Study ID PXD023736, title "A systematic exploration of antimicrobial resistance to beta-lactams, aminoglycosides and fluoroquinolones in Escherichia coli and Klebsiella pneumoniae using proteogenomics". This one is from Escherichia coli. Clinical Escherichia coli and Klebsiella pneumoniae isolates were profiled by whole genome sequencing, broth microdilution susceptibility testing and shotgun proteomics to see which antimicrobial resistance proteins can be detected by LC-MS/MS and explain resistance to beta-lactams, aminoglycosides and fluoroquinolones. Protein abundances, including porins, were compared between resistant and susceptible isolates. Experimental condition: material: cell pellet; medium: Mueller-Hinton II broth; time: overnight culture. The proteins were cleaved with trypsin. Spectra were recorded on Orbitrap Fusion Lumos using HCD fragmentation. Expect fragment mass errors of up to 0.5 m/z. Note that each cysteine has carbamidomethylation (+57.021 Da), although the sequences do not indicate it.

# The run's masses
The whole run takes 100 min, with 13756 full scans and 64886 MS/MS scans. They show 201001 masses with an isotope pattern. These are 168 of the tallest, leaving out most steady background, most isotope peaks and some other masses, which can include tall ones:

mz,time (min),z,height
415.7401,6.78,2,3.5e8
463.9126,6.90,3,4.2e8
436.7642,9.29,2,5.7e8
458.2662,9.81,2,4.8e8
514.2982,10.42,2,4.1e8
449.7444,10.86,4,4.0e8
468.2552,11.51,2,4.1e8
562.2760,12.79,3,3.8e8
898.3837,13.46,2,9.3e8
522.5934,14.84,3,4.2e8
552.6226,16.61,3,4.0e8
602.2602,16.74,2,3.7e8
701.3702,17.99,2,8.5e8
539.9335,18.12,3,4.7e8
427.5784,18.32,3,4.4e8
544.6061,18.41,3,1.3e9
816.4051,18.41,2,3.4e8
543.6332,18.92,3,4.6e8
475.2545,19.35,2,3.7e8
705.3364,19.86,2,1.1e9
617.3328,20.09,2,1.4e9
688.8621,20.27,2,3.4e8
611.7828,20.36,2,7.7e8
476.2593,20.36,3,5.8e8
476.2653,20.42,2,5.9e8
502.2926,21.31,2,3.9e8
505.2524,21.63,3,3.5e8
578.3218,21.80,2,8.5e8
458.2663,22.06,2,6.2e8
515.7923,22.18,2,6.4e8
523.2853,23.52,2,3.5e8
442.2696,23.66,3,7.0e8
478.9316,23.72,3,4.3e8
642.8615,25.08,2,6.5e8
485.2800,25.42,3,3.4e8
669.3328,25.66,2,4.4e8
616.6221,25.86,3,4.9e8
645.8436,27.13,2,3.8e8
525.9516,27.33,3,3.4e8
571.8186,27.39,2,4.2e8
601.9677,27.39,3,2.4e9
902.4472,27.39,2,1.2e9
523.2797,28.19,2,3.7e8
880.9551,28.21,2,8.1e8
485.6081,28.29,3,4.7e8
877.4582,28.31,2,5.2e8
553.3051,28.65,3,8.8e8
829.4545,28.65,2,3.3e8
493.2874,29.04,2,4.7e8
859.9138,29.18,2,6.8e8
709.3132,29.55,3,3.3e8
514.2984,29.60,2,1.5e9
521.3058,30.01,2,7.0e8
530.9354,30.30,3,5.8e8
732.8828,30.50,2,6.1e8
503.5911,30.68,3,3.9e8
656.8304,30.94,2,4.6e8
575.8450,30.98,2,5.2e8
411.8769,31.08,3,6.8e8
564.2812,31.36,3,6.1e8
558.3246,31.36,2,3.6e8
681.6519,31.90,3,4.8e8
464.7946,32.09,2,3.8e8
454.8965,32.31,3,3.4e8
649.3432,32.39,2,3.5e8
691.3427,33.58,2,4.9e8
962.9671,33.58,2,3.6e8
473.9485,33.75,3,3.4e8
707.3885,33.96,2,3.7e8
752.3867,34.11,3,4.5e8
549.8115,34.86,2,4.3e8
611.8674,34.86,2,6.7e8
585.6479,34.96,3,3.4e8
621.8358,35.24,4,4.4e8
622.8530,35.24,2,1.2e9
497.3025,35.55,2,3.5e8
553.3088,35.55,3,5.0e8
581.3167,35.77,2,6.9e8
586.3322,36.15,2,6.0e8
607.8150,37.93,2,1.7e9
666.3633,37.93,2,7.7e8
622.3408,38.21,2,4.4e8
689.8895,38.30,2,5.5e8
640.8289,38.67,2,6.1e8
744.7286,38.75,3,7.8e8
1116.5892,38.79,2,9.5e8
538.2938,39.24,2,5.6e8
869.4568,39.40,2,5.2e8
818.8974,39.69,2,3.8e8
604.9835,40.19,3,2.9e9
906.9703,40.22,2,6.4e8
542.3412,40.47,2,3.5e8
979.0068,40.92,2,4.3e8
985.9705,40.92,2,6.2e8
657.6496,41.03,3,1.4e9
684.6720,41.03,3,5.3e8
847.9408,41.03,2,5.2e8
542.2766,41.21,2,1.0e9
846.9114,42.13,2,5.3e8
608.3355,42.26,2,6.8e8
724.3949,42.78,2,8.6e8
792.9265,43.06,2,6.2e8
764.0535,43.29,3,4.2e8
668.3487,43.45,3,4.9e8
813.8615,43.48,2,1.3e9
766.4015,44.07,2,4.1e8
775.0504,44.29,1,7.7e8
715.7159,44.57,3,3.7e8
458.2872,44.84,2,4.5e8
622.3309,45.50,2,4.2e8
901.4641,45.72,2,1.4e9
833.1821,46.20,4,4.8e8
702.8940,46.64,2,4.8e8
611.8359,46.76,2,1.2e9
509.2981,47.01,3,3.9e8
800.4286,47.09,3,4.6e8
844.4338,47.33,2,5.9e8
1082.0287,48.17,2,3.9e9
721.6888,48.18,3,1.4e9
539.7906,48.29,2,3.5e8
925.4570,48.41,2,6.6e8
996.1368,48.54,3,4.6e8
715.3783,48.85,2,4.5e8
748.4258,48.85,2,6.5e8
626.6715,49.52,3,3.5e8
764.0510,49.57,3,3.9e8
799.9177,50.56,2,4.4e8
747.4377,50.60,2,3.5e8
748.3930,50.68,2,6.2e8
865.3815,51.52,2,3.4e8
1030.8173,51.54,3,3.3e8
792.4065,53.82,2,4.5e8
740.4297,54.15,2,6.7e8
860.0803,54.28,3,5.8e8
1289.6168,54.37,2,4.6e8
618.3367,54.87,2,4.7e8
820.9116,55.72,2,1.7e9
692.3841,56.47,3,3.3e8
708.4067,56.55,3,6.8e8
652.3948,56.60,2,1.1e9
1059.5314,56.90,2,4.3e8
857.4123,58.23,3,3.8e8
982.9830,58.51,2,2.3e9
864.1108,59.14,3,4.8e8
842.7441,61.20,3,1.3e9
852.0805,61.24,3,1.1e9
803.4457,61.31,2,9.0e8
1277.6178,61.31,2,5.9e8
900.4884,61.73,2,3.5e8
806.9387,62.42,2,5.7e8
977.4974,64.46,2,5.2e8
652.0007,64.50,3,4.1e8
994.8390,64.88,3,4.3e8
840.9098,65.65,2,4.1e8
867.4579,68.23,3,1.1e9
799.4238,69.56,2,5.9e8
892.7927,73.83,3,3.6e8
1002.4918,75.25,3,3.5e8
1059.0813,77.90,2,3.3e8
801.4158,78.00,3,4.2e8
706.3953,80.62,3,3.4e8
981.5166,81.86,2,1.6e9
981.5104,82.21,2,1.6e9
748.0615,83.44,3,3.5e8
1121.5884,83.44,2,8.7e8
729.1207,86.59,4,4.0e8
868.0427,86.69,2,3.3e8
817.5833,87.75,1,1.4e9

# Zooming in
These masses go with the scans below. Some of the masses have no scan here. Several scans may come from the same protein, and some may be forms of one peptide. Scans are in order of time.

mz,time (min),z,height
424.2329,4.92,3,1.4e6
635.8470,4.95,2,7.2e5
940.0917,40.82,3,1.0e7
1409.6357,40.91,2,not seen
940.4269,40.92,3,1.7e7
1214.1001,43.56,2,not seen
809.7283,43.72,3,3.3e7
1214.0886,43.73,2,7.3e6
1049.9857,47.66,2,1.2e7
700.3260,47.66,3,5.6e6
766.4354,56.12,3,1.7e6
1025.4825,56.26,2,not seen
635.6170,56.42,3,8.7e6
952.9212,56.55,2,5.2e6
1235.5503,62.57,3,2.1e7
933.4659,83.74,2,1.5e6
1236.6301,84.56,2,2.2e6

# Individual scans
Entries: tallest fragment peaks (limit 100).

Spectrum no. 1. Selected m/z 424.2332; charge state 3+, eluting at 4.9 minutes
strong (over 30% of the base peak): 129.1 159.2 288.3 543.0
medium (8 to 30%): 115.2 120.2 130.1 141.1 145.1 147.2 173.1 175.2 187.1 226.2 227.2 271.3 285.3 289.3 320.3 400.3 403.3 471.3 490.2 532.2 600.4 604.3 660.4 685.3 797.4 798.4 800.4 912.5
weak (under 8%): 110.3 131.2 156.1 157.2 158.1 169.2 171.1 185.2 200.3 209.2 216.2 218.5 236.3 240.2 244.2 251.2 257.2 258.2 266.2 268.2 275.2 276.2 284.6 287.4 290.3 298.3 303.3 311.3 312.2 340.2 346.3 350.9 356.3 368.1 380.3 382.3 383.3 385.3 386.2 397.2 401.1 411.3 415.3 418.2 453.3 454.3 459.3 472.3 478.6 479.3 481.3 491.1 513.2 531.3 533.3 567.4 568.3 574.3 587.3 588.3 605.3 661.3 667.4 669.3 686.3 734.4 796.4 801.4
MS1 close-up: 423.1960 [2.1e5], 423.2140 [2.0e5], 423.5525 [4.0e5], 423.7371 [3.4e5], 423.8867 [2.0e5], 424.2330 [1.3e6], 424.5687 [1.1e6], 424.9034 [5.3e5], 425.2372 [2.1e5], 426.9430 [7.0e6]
Peptide: ADKRPVNSDLR (99%)
Protein: Replicative DNA helicase DnaB (dnaB, Q8X5V3)
Fragment annotation:
y_2: 288.3
a_2: 159.2
y_9++: 543.0
y_1: 175.2
y_10++: 600.4
y_7: 800.4
b_2: 187.1
y_5: 604.3
y_4: 490.2
y_3: 403.3
y_2-NH3: 271.3
b_4: 471.3
y_3-H2O: 385.3
y_1-H2O: 157.2
y_7 isotope: 801.4
b_6: 667.4
y_5 isotope: 605.3

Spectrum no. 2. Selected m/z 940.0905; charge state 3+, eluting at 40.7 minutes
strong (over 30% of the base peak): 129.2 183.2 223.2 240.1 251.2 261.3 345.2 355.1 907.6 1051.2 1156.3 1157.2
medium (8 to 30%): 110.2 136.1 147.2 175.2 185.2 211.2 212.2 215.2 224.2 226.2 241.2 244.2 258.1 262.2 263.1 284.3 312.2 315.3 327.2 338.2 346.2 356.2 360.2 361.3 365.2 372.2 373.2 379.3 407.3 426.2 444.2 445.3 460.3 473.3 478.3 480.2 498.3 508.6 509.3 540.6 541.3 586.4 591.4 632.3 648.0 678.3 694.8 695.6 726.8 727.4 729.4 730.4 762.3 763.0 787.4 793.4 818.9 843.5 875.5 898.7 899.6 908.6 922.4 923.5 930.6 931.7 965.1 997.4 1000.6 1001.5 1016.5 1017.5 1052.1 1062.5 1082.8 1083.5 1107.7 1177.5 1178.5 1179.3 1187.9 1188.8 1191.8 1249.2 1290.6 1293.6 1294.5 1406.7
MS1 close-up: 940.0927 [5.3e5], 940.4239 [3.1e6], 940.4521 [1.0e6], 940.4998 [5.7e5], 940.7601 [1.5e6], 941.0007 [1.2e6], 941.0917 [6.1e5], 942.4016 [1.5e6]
Peptide: EQDAPITADQLLAPCDGERTEEGM[+15.9949]R (99%)
Protein: Malate synthase A (aceB, P08997)
Fragment annotation:
b_21++: 1156.3
b_3-H2O: 355.1
b_2-H2O: 240.1
a_3: 345.2
y_1: 175.2
y_10-H2O: 1177.5
b_4-H2O: 426.2
b_3-H2O isotope: 356.2
y_3: 379.3
y_14++: 818.9
b_3: 373.2
b_23++: 1249.2
y_12++: 726.8
b_17++: 898.7
y_9-H2O: 1062.5
b_2: 258.1
b_5: 541.3
b_4: 444.2
y_15++: 875.5
y_13++: 762.3
y_10-H2O isotope: 1178.5

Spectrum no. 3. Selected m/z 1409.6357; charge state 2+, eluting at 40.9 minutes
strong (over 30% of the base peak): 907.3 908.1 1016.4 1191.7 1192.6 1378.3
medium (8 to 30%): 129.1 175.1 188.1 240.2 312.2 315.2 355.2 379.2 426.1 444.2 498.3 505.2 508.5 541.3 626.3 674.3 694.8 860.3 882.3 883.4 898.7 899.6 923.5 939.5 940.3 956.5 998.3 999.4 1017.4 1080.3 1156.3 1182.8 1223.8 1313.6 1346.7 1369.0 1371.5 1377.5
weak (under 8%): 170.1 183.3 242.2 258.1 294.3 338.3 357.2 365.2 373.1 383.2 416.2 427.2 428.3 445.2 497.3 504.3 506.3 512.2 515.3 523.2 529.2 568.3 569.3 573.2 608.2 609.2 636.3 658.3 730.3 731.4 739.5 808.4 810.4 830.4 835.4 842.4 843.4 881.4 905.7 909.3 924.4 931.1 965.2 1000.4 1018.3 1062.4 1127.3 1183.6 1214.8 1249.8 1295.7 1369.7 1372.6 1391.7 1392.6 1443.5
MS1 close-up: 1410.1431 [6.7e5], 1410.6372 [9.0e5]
Same neutral mass as scan 2, in a different charge state and at about the same time. The peaks in common include scan 2's b_2, b_3, b_4, b_5, b_21++, y_1 and y_3.
Peptide: EQDAPITADQLLAPCDGERTEEGM[+15.9949]R (90%)
Protein: Malate synthase A (aceB, P08997)
Fragment annotation:
y_1: 175.1
b_3-H2O: 355.2
b_4: 444.2
b_21++: 1156.3
y_16++: 939.5
b_4-H2O: 426.1
y_22++: 1223.8
y_9: 1080.3
a_6: 626.3
b_11: 1182.8
y_3: 379.2
b_2-H2O: 240.2
b_9-H2O: 923.5
b_5: 541.3
b_3: 373.1
y_9-H2O: 1062.4
b_4 isotope: 445.2
a_4: 416.2
b_11 isotope: 1183.6
b_12: 1295.7
b_2: 258.1
b_6-H2O: 636.3
b_8-H2O: 808.4
b_5-H2O: 523.2

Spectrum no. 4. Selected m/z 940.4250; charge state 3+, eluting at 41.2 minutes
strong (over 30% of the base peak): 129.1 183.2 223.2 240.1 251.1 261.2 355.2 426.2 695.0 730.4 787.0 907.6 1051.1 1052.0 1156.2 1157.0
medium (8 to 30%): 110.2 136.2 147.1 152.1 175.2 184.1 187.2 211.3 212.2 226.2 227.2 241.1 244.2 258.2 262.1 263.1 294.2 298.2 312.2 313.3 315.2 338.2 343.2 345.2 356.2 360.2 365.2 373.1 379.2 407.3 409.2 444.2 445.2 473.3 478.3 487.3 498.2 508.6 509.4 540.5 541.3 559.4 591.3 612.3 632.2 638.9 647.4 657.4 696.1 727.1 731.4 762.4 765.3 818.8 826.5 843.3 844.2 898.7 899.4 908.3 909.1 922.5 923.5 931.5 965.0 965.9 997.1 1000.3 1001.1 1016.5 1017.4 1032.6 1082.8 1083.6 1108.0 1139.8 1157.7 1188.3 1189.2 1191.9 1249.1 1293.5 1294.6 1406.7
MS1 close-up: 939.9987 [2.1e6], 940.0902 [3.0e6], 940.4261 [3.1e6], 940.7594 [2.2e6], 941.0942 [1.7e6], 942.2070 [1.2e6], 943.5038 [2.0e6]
Peptide: EQDAPITADQLLAPCDGERTEEGM[+15.9949]R isolated at M+1 (98%)
Protein: Malate synthase A (aceB, P08997)
Fragment annotation:
b_3-H2O: 355.2
b_21++: 1156.2
b_2-H2O: 240.1
b_4-H2O: 426.2
y_21++: 1188.3
b_3: 373.1
y_12++: 727.1
b_3-H2O isotope: 356.2
b_5: 541.3
b_4: 444.2
y_17++: 997.1
b_17++: 898.7
y_3: 379.2
b_9-H2O: 923.5
y_13++: 762.4
y_1: 175.2
b_2: 258.2
b_23++: 1249.1
y_14++: 818.8
a_3: 345.2
y_20++: 1139.8
b_8: 826.5

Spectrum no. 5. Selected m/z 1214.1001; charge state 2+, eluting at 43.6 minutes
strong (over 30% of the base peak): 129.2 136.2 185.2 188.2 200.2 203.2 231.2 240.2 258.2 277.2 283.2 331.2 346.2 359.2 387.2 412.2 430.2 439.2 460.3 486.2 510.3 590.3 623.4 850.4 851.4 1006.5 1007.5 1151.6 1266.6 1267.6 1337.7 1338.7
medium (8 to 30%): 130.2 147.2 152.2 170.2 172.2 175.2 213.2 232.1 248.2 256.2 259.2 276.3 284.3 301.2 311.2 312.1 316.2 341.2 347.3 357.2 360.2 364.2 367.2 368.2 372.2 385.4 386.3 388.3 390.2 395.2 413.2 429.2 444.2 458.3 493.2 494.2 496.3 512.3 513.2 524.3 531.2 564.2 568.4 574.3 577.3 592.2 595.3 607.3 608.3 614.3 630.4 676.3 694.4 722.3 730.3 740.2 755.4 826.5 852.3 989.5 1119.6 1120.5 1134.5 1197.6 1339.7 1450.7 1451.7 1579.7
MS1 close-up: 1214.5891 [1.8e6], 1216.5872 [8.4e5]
Peptide: TEQATTTDELAFIRPYGEQEK (90%)
Protein: a variant or close relative of Malate synthase A (aceB, P08997)
Fragment annotation:
b_3: 359.2
b_2: 231.2
a_2: 203.2
y_7: 850.4
y_10: 1266.6
y_11: 1337.7
y_8: 1006.5
b_4: 430.2
y_11 isotope: 1338.7
y_10 isotope: 1267.6
a_3: 331.2
imm. Y: 136.2
y_7 isotope: 851.4
y_5: 590.3
b_4-H2O: 412.2
y_8 isotope: 1007.5
y_9: 1119.6
b_5-H2O: 513.2
y_1: 147.2
y_9 isotope: 1120.5
b_3-H2O: 341.2
y_12: 1450.7
b_5: 531.2
b_6-H2O: 614.3
b_3 isotope: 360.2
y_8-NH3: 989.5
y_13: 1579.7
y_2: 276.3

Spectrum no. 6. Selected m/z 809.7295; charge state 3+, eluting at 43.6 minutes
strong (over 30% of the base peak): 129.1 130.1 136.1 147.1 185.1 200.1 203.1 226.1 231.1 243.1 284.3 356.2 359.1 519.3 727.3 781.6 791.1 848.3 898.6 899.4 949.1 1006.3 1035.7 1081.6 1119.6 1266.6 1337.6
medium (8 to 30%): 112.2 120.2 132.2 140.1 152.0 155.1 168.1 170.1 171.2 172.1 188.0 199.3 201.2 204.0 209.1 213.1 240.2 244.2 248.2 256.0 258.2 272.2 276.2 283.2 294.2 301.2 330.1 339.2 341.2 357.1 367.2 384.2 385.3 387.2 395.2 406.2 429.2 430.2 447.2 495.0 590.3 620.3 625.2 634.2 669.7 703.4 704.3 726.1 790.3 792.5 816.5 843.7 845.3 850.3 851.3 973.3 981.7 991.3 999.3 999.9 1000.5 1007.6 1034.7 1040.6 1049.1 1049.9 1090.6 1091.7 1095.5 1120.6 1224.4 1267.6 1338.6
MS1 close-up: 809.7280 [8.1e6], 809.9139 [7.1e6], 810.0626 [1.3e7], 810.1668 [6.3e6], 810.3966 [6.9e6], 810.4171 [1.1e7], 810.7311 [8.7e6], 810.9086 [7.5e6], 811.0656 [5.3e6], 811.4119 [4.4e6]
Same neutral mass as scan 5, in a different charge state and at about the same time. Shared peaks include scan 5's y_1, y_2, y_5, y_7, y_8, y_9, y_10 and y_11.
Peptide: TEQATTTDELAFIRPYGEQEK (99%)
Protein: a variant or close relative of Malate synthase A (aceB, P08997)
Fragment annotation:
a_2: 203.1
b_2: 231.1
y_11: 1337.6
imm. Y: 136.1
y_1-H2O: 129.1
y_16++: 949.1
y_1: 147.1
y_15++: 898.6
b_8 or y_14++: 848.3
y_9: 1119.6
y_10: 1266.6
b_3: 359.1
y_8: 1006.3
y_11 isotope: 1338.6
y_10 isotope: 1267.6
y_5: 590.3
y_7: 850.3
y_12++: 726.1
y_2: 276.2
y_13++: 790.3
y_9 isotope: 1120.6
y_3-NH3: 387.2
imm. F: 120.2

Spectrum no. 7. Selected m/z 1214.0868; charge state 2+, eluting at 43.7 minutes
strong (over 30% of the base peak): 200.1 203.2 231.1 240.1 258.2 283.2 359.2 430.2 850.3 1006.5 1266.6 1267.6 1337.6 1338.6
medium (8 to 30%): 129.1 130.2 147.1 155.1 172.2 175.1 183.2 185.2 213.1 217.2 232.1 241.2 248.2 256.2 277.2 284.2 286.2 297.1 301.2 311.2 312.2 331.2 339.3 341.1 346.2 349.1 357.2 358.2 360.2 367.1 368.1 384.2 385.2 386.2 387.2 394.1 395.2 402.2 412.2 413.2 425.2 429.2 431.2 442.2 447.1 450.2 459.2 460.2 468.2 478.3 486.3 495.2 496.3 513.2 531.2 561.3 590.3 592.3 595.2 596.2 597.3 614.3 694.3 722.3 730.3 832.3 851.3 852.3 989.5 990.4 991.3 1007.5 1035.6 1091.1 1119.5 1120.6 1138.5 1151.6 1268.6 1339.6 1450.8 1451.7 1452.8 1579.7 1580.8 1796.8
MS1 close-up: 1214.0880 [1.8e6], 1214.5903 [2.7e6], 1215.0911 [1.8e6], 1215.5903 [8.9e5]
Same neutral mass as scan 6, in a different charge state and at about the same time. Recurring here: that scan's b_3, y_1, y_5, y_7, y_8, y_9, y_10 and y_11.
Peptide: TEQATTTDELAFIRPYGEQEK (99%)
Protein: a variant or close relative of Malate synthase A (aceB, P08997)
Fragment annotation:
b_3: 359.2
b_2: 231.1
a_2: 203.2
y_11: 1337.6
b_4: 430.2
y_10: 1266.6
y_8: 1006.5
y_7: 850.3
y_2-H2O: 258.2
y_10 isotope: 1267.6
y_11 isotope: 1338.6
y_9: 1119.5
y_8 isotope: 1007.5
y_5: 590.3
y_1-H2O: 129.1
y_3-NH3: 387.2
y_7 isotope: 851.3
y_12: 1450.8
b_5-H2O: 513.2
b_3-H2O: 341.1
y_9 isotope: 1120.6
b_4-H2O: 412.2
b_5: 531.2
y_13: 1579.7
b_3 isotope: 360.2
y_1: 147.1
y_13 isotope: 1580.8
y_8-NH3: 989.5
a_3: 331.2
a_4: 402.2
b_4 isotope: 431.2
b_2-H2O: 213.1
b_6-H2O: 614.3
y_7-H2O: 832.3
y_8-NH3 isotope: 990.4

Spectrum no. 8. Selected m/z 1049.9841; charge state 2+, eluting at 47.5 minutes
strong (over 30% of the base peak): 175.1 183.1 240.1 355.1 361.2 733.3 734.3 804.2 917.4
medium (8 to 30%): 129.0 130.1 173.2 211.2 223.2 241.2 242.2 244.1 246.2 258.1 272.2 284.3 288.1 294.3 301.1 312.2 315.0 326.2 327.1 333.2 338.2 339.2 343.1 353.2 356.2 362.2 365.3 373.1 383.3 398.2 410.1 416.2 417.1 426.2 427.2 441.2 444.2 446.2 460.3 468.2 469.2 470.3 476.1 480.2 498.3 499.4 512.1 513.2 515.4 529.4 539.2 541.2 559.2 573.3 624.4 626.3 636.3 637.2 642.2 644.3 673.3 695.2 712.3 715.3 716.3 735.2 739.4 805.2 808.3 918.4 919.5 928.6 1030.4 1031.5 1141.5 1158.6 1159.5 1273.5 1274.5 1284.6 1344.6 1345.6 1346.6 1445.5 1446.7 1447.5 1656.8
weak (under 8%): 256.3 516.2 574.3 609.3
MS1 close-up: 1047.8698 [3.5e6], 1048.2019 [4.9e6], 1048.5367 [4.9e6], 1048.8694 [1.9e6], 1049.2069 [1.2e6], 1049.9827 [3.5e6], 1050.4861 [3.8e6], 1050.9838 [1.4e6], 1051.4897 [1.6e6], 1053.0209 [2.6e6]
Compared with scan 2, this peptide measures about 719.30 Da lighter. Shared peaks include scan 2's b_2, b_3, b_4, b_5 and y_1.
Peptide: EQDAPITADQLLAPCDGER (99%)
Protein: Malate synthase A (aceB, P08997)
Fragment annotation:
y_6: 733.3
b_3-H2O: 355.1
y_3: 361.2
y_7: 804.2
b_2-H2O: 240.1
y_6 isotope: 734.3
y_8: 917.4
y_1: 175.1
y_8 isotope: 918.4
b_4-H2O: 426.2
b_2: 258.1
y_10: 1158.6
y_7 isotope: 805.2
b_3: 373.1
b_4: 444.2
y_10 isotope: 1159.5
y_9: 1030.4
y_3 isotope: 362.2
b_6-H2O or y_5: 636.3
a_6: 626.3
y_11: 1273.5
y_13: 1445.5
y_11 isotope: 1274.5
y_12: 1344.6
y_9 isotope: 1031.5
y_12 isotope: 1345.6
b_8-H2O: 808.3
b_5: 541.2
y_4: 476.1
y_3-H2O: 343.1
a_4: 416.2

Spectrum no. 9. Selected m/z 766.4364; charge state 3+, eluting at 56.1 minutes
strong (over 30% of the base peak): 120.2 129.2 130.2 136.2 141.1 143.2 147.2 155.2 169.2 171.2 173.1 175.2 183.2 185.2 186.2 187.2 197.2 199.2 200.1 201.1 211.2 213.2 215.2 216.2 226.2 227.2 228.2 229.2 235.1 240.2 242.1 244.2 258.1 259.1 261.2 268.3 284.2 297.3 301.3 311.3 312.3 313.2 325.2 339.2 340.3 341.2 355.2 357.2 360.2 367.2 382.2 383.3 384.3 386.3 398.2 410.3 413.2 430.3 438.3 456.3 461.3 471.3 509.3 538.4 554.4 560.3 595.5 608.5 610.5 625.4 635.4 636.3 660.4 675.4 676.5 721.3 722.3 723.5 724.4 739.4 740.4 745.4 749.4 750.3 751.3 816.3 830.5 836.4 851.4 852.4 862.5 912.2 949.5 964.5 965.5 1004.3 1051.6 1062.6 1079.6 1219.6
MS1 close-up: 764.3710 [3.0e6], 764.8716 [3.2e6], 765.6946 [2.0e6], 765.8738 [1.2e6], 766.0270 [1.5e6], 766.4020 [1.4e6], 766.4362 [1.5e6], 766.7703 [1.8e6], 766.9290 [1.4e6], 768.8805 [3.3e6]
Peptide: APGLAVVLVGSNPASQIYVASKR (99%)
Protein: Bifunctional protein FolD (folD, Q8XCT6)
Fragment annotation:
imm. Y: 136.2
y_6: 723.5
y_1: 175.2
b_2: 169.2
b_4: 339.2
y_9: 1051.6
y_11++: 610.5
y_14++: 739.4
a_2: 141.1
b_3: 226.2
y_5: 560.3
b_7: 608.5
b_6: 509.3
y_4: 461.3
b_5: 410.3
y_6 isotope: 724.4

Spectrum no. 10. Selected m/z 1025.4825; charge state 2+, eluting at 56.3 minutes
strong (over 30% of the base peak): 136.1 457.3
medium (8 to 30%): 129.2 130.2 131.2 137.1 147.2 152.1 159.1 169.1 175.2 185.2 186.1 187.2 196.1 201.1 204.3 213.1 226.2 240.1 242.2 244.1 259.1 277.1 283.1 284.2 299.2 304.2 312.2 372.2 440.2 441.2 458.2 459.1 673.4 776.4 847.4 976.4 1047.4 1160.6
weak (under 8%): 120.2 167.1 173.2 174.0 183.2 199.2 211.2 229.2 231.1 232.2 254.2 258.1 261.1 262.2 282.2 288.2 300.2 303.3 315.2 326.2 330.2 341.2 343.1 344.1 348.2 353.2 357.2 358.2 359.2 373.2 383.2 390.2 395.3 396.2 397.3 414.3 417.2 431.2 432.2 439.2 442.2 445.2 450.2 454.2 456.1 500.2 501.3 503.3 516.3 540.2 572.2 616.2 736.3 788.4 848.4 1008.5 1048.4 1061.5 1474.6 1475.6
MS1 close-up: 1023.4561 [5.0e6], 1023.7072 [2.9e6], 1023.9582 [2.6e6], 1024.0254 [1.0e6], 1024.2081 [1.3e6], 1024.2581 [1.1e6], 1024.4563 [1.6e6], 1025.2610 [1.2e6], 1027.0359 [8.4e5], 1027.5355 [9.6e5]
Peptide: EM[+15.9949]ISVANEIAEAGFDPQGR (99%)
Protein: Replicative DNA helicase DnaB (dnaB, Q8X5V3)
Fragment annotation:
y_4: 457.3
y_4 isotope: 458.2
b_2-H2O: 259.1
b_2: 277.1
y_10: 1047.4
y_8: 847.4
y_1: 175.2
y_11: 1160.6
b_3-H2O: 372.2
y_4-NH3: 440.2
y_7: 776.4
y_9: 976.4
y_10 isotope: 1048.4
y_2: 232.2
b_3: 390.2
y_8 isotope: 848.4
imm. F: 120.2
y_5: 572.2
y_3-NH3: 343.1
y_4-H2O: 439.2

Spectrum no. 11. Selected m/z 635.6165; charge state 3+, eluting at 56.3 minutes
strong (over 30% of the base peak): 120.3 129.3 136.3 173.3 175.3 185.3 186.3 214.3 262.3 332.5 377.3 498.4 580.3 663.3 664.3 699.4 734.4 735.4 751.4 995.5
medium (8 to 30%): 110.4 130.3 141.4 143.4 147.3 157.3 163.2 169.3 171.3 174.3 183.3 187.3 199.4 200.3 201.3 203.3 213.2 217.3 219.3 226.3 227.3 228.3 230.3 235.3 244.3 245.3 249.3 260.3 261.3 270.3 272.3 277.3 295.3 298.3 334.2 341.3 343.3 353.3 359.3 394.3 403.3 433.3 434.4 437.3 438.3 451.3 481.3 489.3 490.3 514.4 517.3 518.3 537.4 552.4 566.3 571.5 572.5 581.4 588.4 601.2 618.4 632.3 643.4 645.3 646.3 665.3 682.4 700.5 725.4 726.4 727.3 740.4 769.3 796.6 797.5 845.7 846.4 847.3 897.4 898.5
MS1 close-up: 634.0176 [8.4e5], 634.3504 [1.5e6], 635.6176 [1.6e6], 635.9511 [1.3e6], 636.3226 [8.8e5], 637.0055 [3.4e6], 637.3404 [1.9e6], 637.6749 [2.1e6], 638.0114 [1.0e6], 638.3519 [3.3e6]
Peptide: VFM[+15.9949]ADFEDSLAPDW[+3.9949]NK (90%)
Protein: Malate synthase A (aceB, P08997)
Fragment annotation:
y_5: 663.3
imm. F: 120.3
y_5 isotope: 664.3
y_6: 734.4
b_5: 580.3
b_3: 394.3
b_6: 727.3
y_4: 566.3
y_2: 261.3
y_3: 451.3
y_1: 147.3
b_5 isotope: 581.4

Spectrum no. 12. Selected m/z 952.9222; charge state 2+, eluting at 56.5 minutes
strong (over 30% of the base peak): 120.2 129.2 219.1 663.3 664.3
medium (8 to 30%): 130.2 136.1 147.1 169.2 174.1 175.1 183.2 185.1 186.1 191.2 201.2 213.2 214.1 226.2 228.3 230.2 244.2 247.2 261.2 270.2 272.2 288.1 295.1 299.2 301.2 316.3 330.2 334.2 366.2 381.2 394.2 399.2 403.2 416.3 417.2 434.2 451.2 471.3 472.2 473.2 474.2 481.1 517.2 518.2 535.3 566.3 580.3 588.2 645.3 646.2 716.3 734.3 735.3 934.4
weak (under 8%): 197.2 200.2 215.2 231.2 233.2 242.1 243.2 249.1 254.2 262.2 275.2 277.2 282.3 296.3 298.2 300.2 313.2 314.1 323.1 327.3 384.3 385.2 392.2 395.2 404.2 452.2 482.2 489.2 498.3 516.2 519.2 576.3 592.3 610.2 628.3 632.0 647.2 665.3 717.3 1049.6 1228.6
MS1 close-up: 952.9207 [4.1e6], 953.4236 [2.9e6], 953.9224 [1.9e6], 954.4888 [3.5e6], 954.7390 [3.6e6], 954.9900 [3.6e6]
The same neutral mass as scan 11, in a different charge state and at about the same time. Shared peaks include scan 11's b_3, b_5, y_1, y_2, y_3, y_4, y_5 and y_6.
Peptide: VFM[+15.9949]ADFEDSLAPDW[+3.9949]NK (90%)
Protein: Malate synthase A (aceB, P08997)
Fragment annotation:
y_5: 663.3
a_2: 219.1
imm. F: 120.2
y_5 isotope: 664.3
y_1-H2O: 129.2
y_6: 734.3
b_2: 247.2
b_3: 394.2
y_2: 261.2
y_3-NH3: 434.2
y_5-H2O: 645.3
y_3: 451.2
y_4: 566.3
y_8: 934.4
y_6-H2O: 716.3
y_6 isotope: 735.3
y_1: 147.1
b_5: 580.3
a_3: 366.2
y_2-H2O: 243.2
b_3 isotope: 395.2
y_9: 1049.6

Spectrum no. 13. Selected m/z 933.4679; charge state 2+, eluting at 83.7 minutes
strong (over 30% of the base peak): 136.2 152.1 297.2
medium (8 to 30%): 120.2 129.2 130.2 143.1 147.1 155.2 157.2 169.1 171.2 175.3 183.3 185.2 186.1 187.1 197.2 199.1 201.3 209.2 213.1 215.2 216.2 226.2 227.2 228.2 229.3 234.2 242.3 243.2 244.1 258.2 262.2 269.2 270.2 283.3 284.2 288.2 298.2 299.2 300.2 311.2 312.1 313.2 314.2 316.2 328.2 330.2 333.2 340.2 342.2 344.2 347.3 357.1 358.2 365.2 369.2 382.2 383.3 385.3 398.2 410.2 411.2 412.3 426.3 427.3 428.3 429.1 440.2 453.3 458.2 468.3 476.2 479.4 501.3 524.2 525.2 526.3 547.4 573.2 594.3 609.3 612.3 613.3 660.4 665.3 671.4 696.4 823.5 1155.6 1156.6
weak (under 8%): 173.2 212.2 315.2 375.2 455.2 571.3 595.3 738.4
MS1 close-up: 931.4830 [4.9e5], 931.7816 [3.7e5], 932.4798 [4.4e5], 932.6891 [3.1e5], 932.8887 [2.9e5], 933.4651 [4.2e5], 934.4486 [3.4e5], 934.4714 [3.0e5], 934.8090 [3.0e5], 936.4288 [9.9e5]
Peptide: [-17.0265]-QGQLDSVGGFAYLAELSK (99%)
Protein: Replicative DNA helicase DnaB (dnaB, Q8X5V3)
Fragment annotation:
b_3: 297.2
imm. Y: 136.2
b_2-NH3: 152.1
imm. F: 120.2
b_4: 410.2
b_2: 169.1
a_4: 382.2
y_2: 234.2
y_11: 1155.6
y_5: 547.4
b_5: 525.2
y_1: 147.1
y_6: 660.4
y_4: 476.2
b_6-H2O: 594.3
b_6: 612.3
y_3: 347.3
y_11 isotope: 1156.6
y_2-H2O: 216.2
y_7: 823.5
y_13++: 671.4
a_3: 269.2

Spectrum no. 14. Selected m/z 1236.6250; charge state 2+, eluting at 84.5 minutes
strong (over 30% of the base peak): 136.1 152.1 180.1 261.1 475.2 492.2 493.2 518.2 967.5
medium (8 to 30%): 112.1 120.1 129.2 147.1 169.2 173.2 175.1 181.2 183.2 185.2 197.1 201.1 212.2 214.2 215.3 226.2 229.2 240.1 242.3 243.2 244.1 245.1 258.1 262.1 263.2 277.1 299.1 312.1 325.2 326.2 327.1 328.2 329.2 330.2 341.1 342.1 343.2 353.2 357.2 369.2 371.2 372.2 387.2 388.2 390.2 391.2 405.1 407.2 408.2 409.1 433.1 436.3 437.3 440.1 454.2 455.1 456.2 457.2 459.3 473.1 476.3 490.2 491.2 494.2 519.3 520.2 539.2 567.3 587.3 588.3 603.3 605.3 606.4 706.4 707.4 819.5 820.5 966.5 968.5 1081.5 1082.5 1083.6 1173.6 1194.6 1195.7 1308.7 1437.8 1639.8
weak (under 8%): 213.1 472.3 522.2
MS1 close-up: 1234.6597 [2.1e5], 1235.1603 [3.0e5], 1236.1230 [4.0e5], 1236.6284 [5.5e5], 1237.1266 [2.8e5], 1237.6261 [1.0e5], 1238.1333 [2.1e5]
Peptide: LM[+15.9949]EQITTSDELIDFLTLPGYR isolated at M+1 (30%); alternatively anything else (70%)
Protein: Malate synthase A (aceB, P08997), if the peptide is right
Fragment annotation:
y_4: 492.2
b_2: 261.1
imm. Y: 136.1
b_4: 518.2
y_4-NH3: 475.2
y_8: 966.5
y_1: 175.1
y_5: 605.3
b_3: 390.2
y_6: 706.4
y_7: 819.5
imm. F: 120.1
y_9: 1081.5
b_4 isotope: 519.3
a_5: 603.3
y_5-NH3: 588.3
y_10: 1194.6
y_5-H2O: 587.3
a_4: 490.2

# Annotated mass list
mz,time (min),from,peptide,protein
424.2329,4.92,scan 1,ADKRPVNSDLR,dnaB
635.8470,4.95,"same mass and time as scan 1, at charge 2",ADKRPVNSDLR,dnaB
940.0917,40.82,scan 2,EQDAPITADQLLAPCDGERTEEGM[+15.9949]R,aceB
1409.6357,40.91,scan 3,EQDAPITADQLLAPCDGERTEEGM[+15.9949]R,aceB
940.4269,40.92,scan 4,EQDAPITADQLLAPCDGERTEEGM[+15.9949]R isolated at M+1,aceB
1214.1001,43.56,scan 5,TEQATTTDELAFIRPYGEQEK,a variant or close relative of aceB
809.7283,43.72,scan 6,TEQATTTDELAFIRPYGEQEK,a variant or close relative of aceB
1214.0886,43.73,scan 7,TEQATTTDELAFIRPYGEQEK,a variant or close relative of aceB
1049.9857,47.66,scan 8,EQDAPITADQLLAPCDGER,aceB
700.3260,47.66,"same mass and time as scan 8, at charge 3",EQDAPITADQLLAPCDGER,aceB
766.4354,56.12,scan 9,APGLAVVLVGSNPASQIYVASKR,folD
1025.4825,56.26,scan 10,EM[+15.9949]ISVANEIAEAGFDPQGR,dnaB
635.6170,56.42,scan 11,VFM[+15.9949]ADFEDSLAPDW[+3.9949]NK,aceB
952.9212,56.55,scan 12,VFM[+15.9949]ADFEDSLAPDW[+3.9949]NK,aceB
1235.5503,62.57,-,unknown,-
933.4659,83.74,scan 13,[-17.0265]-QGQLDSVGGFAYLAELSK,dnaB
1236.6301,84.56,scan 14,LM[+15.9949]EQITTSDELIDFLTLPGYR isolated at M+1 (only a guess),"aceB, if the peptide is right"

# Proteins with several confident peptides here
- Scans 1, 10 and 13: 3 peptides of Replicative DNA helicase DnaB (dnaB, Q8X5V3). These scans cover residues 94-111, 134-152 and 393-403 of its 471 residues.
- Scans 2, 3, 4, 5, 6, 7, 8, 11 and 12: 4 peptides of Malate synthase A (aceB, P08997) or of its close relatives. Scan 14 may belong here too.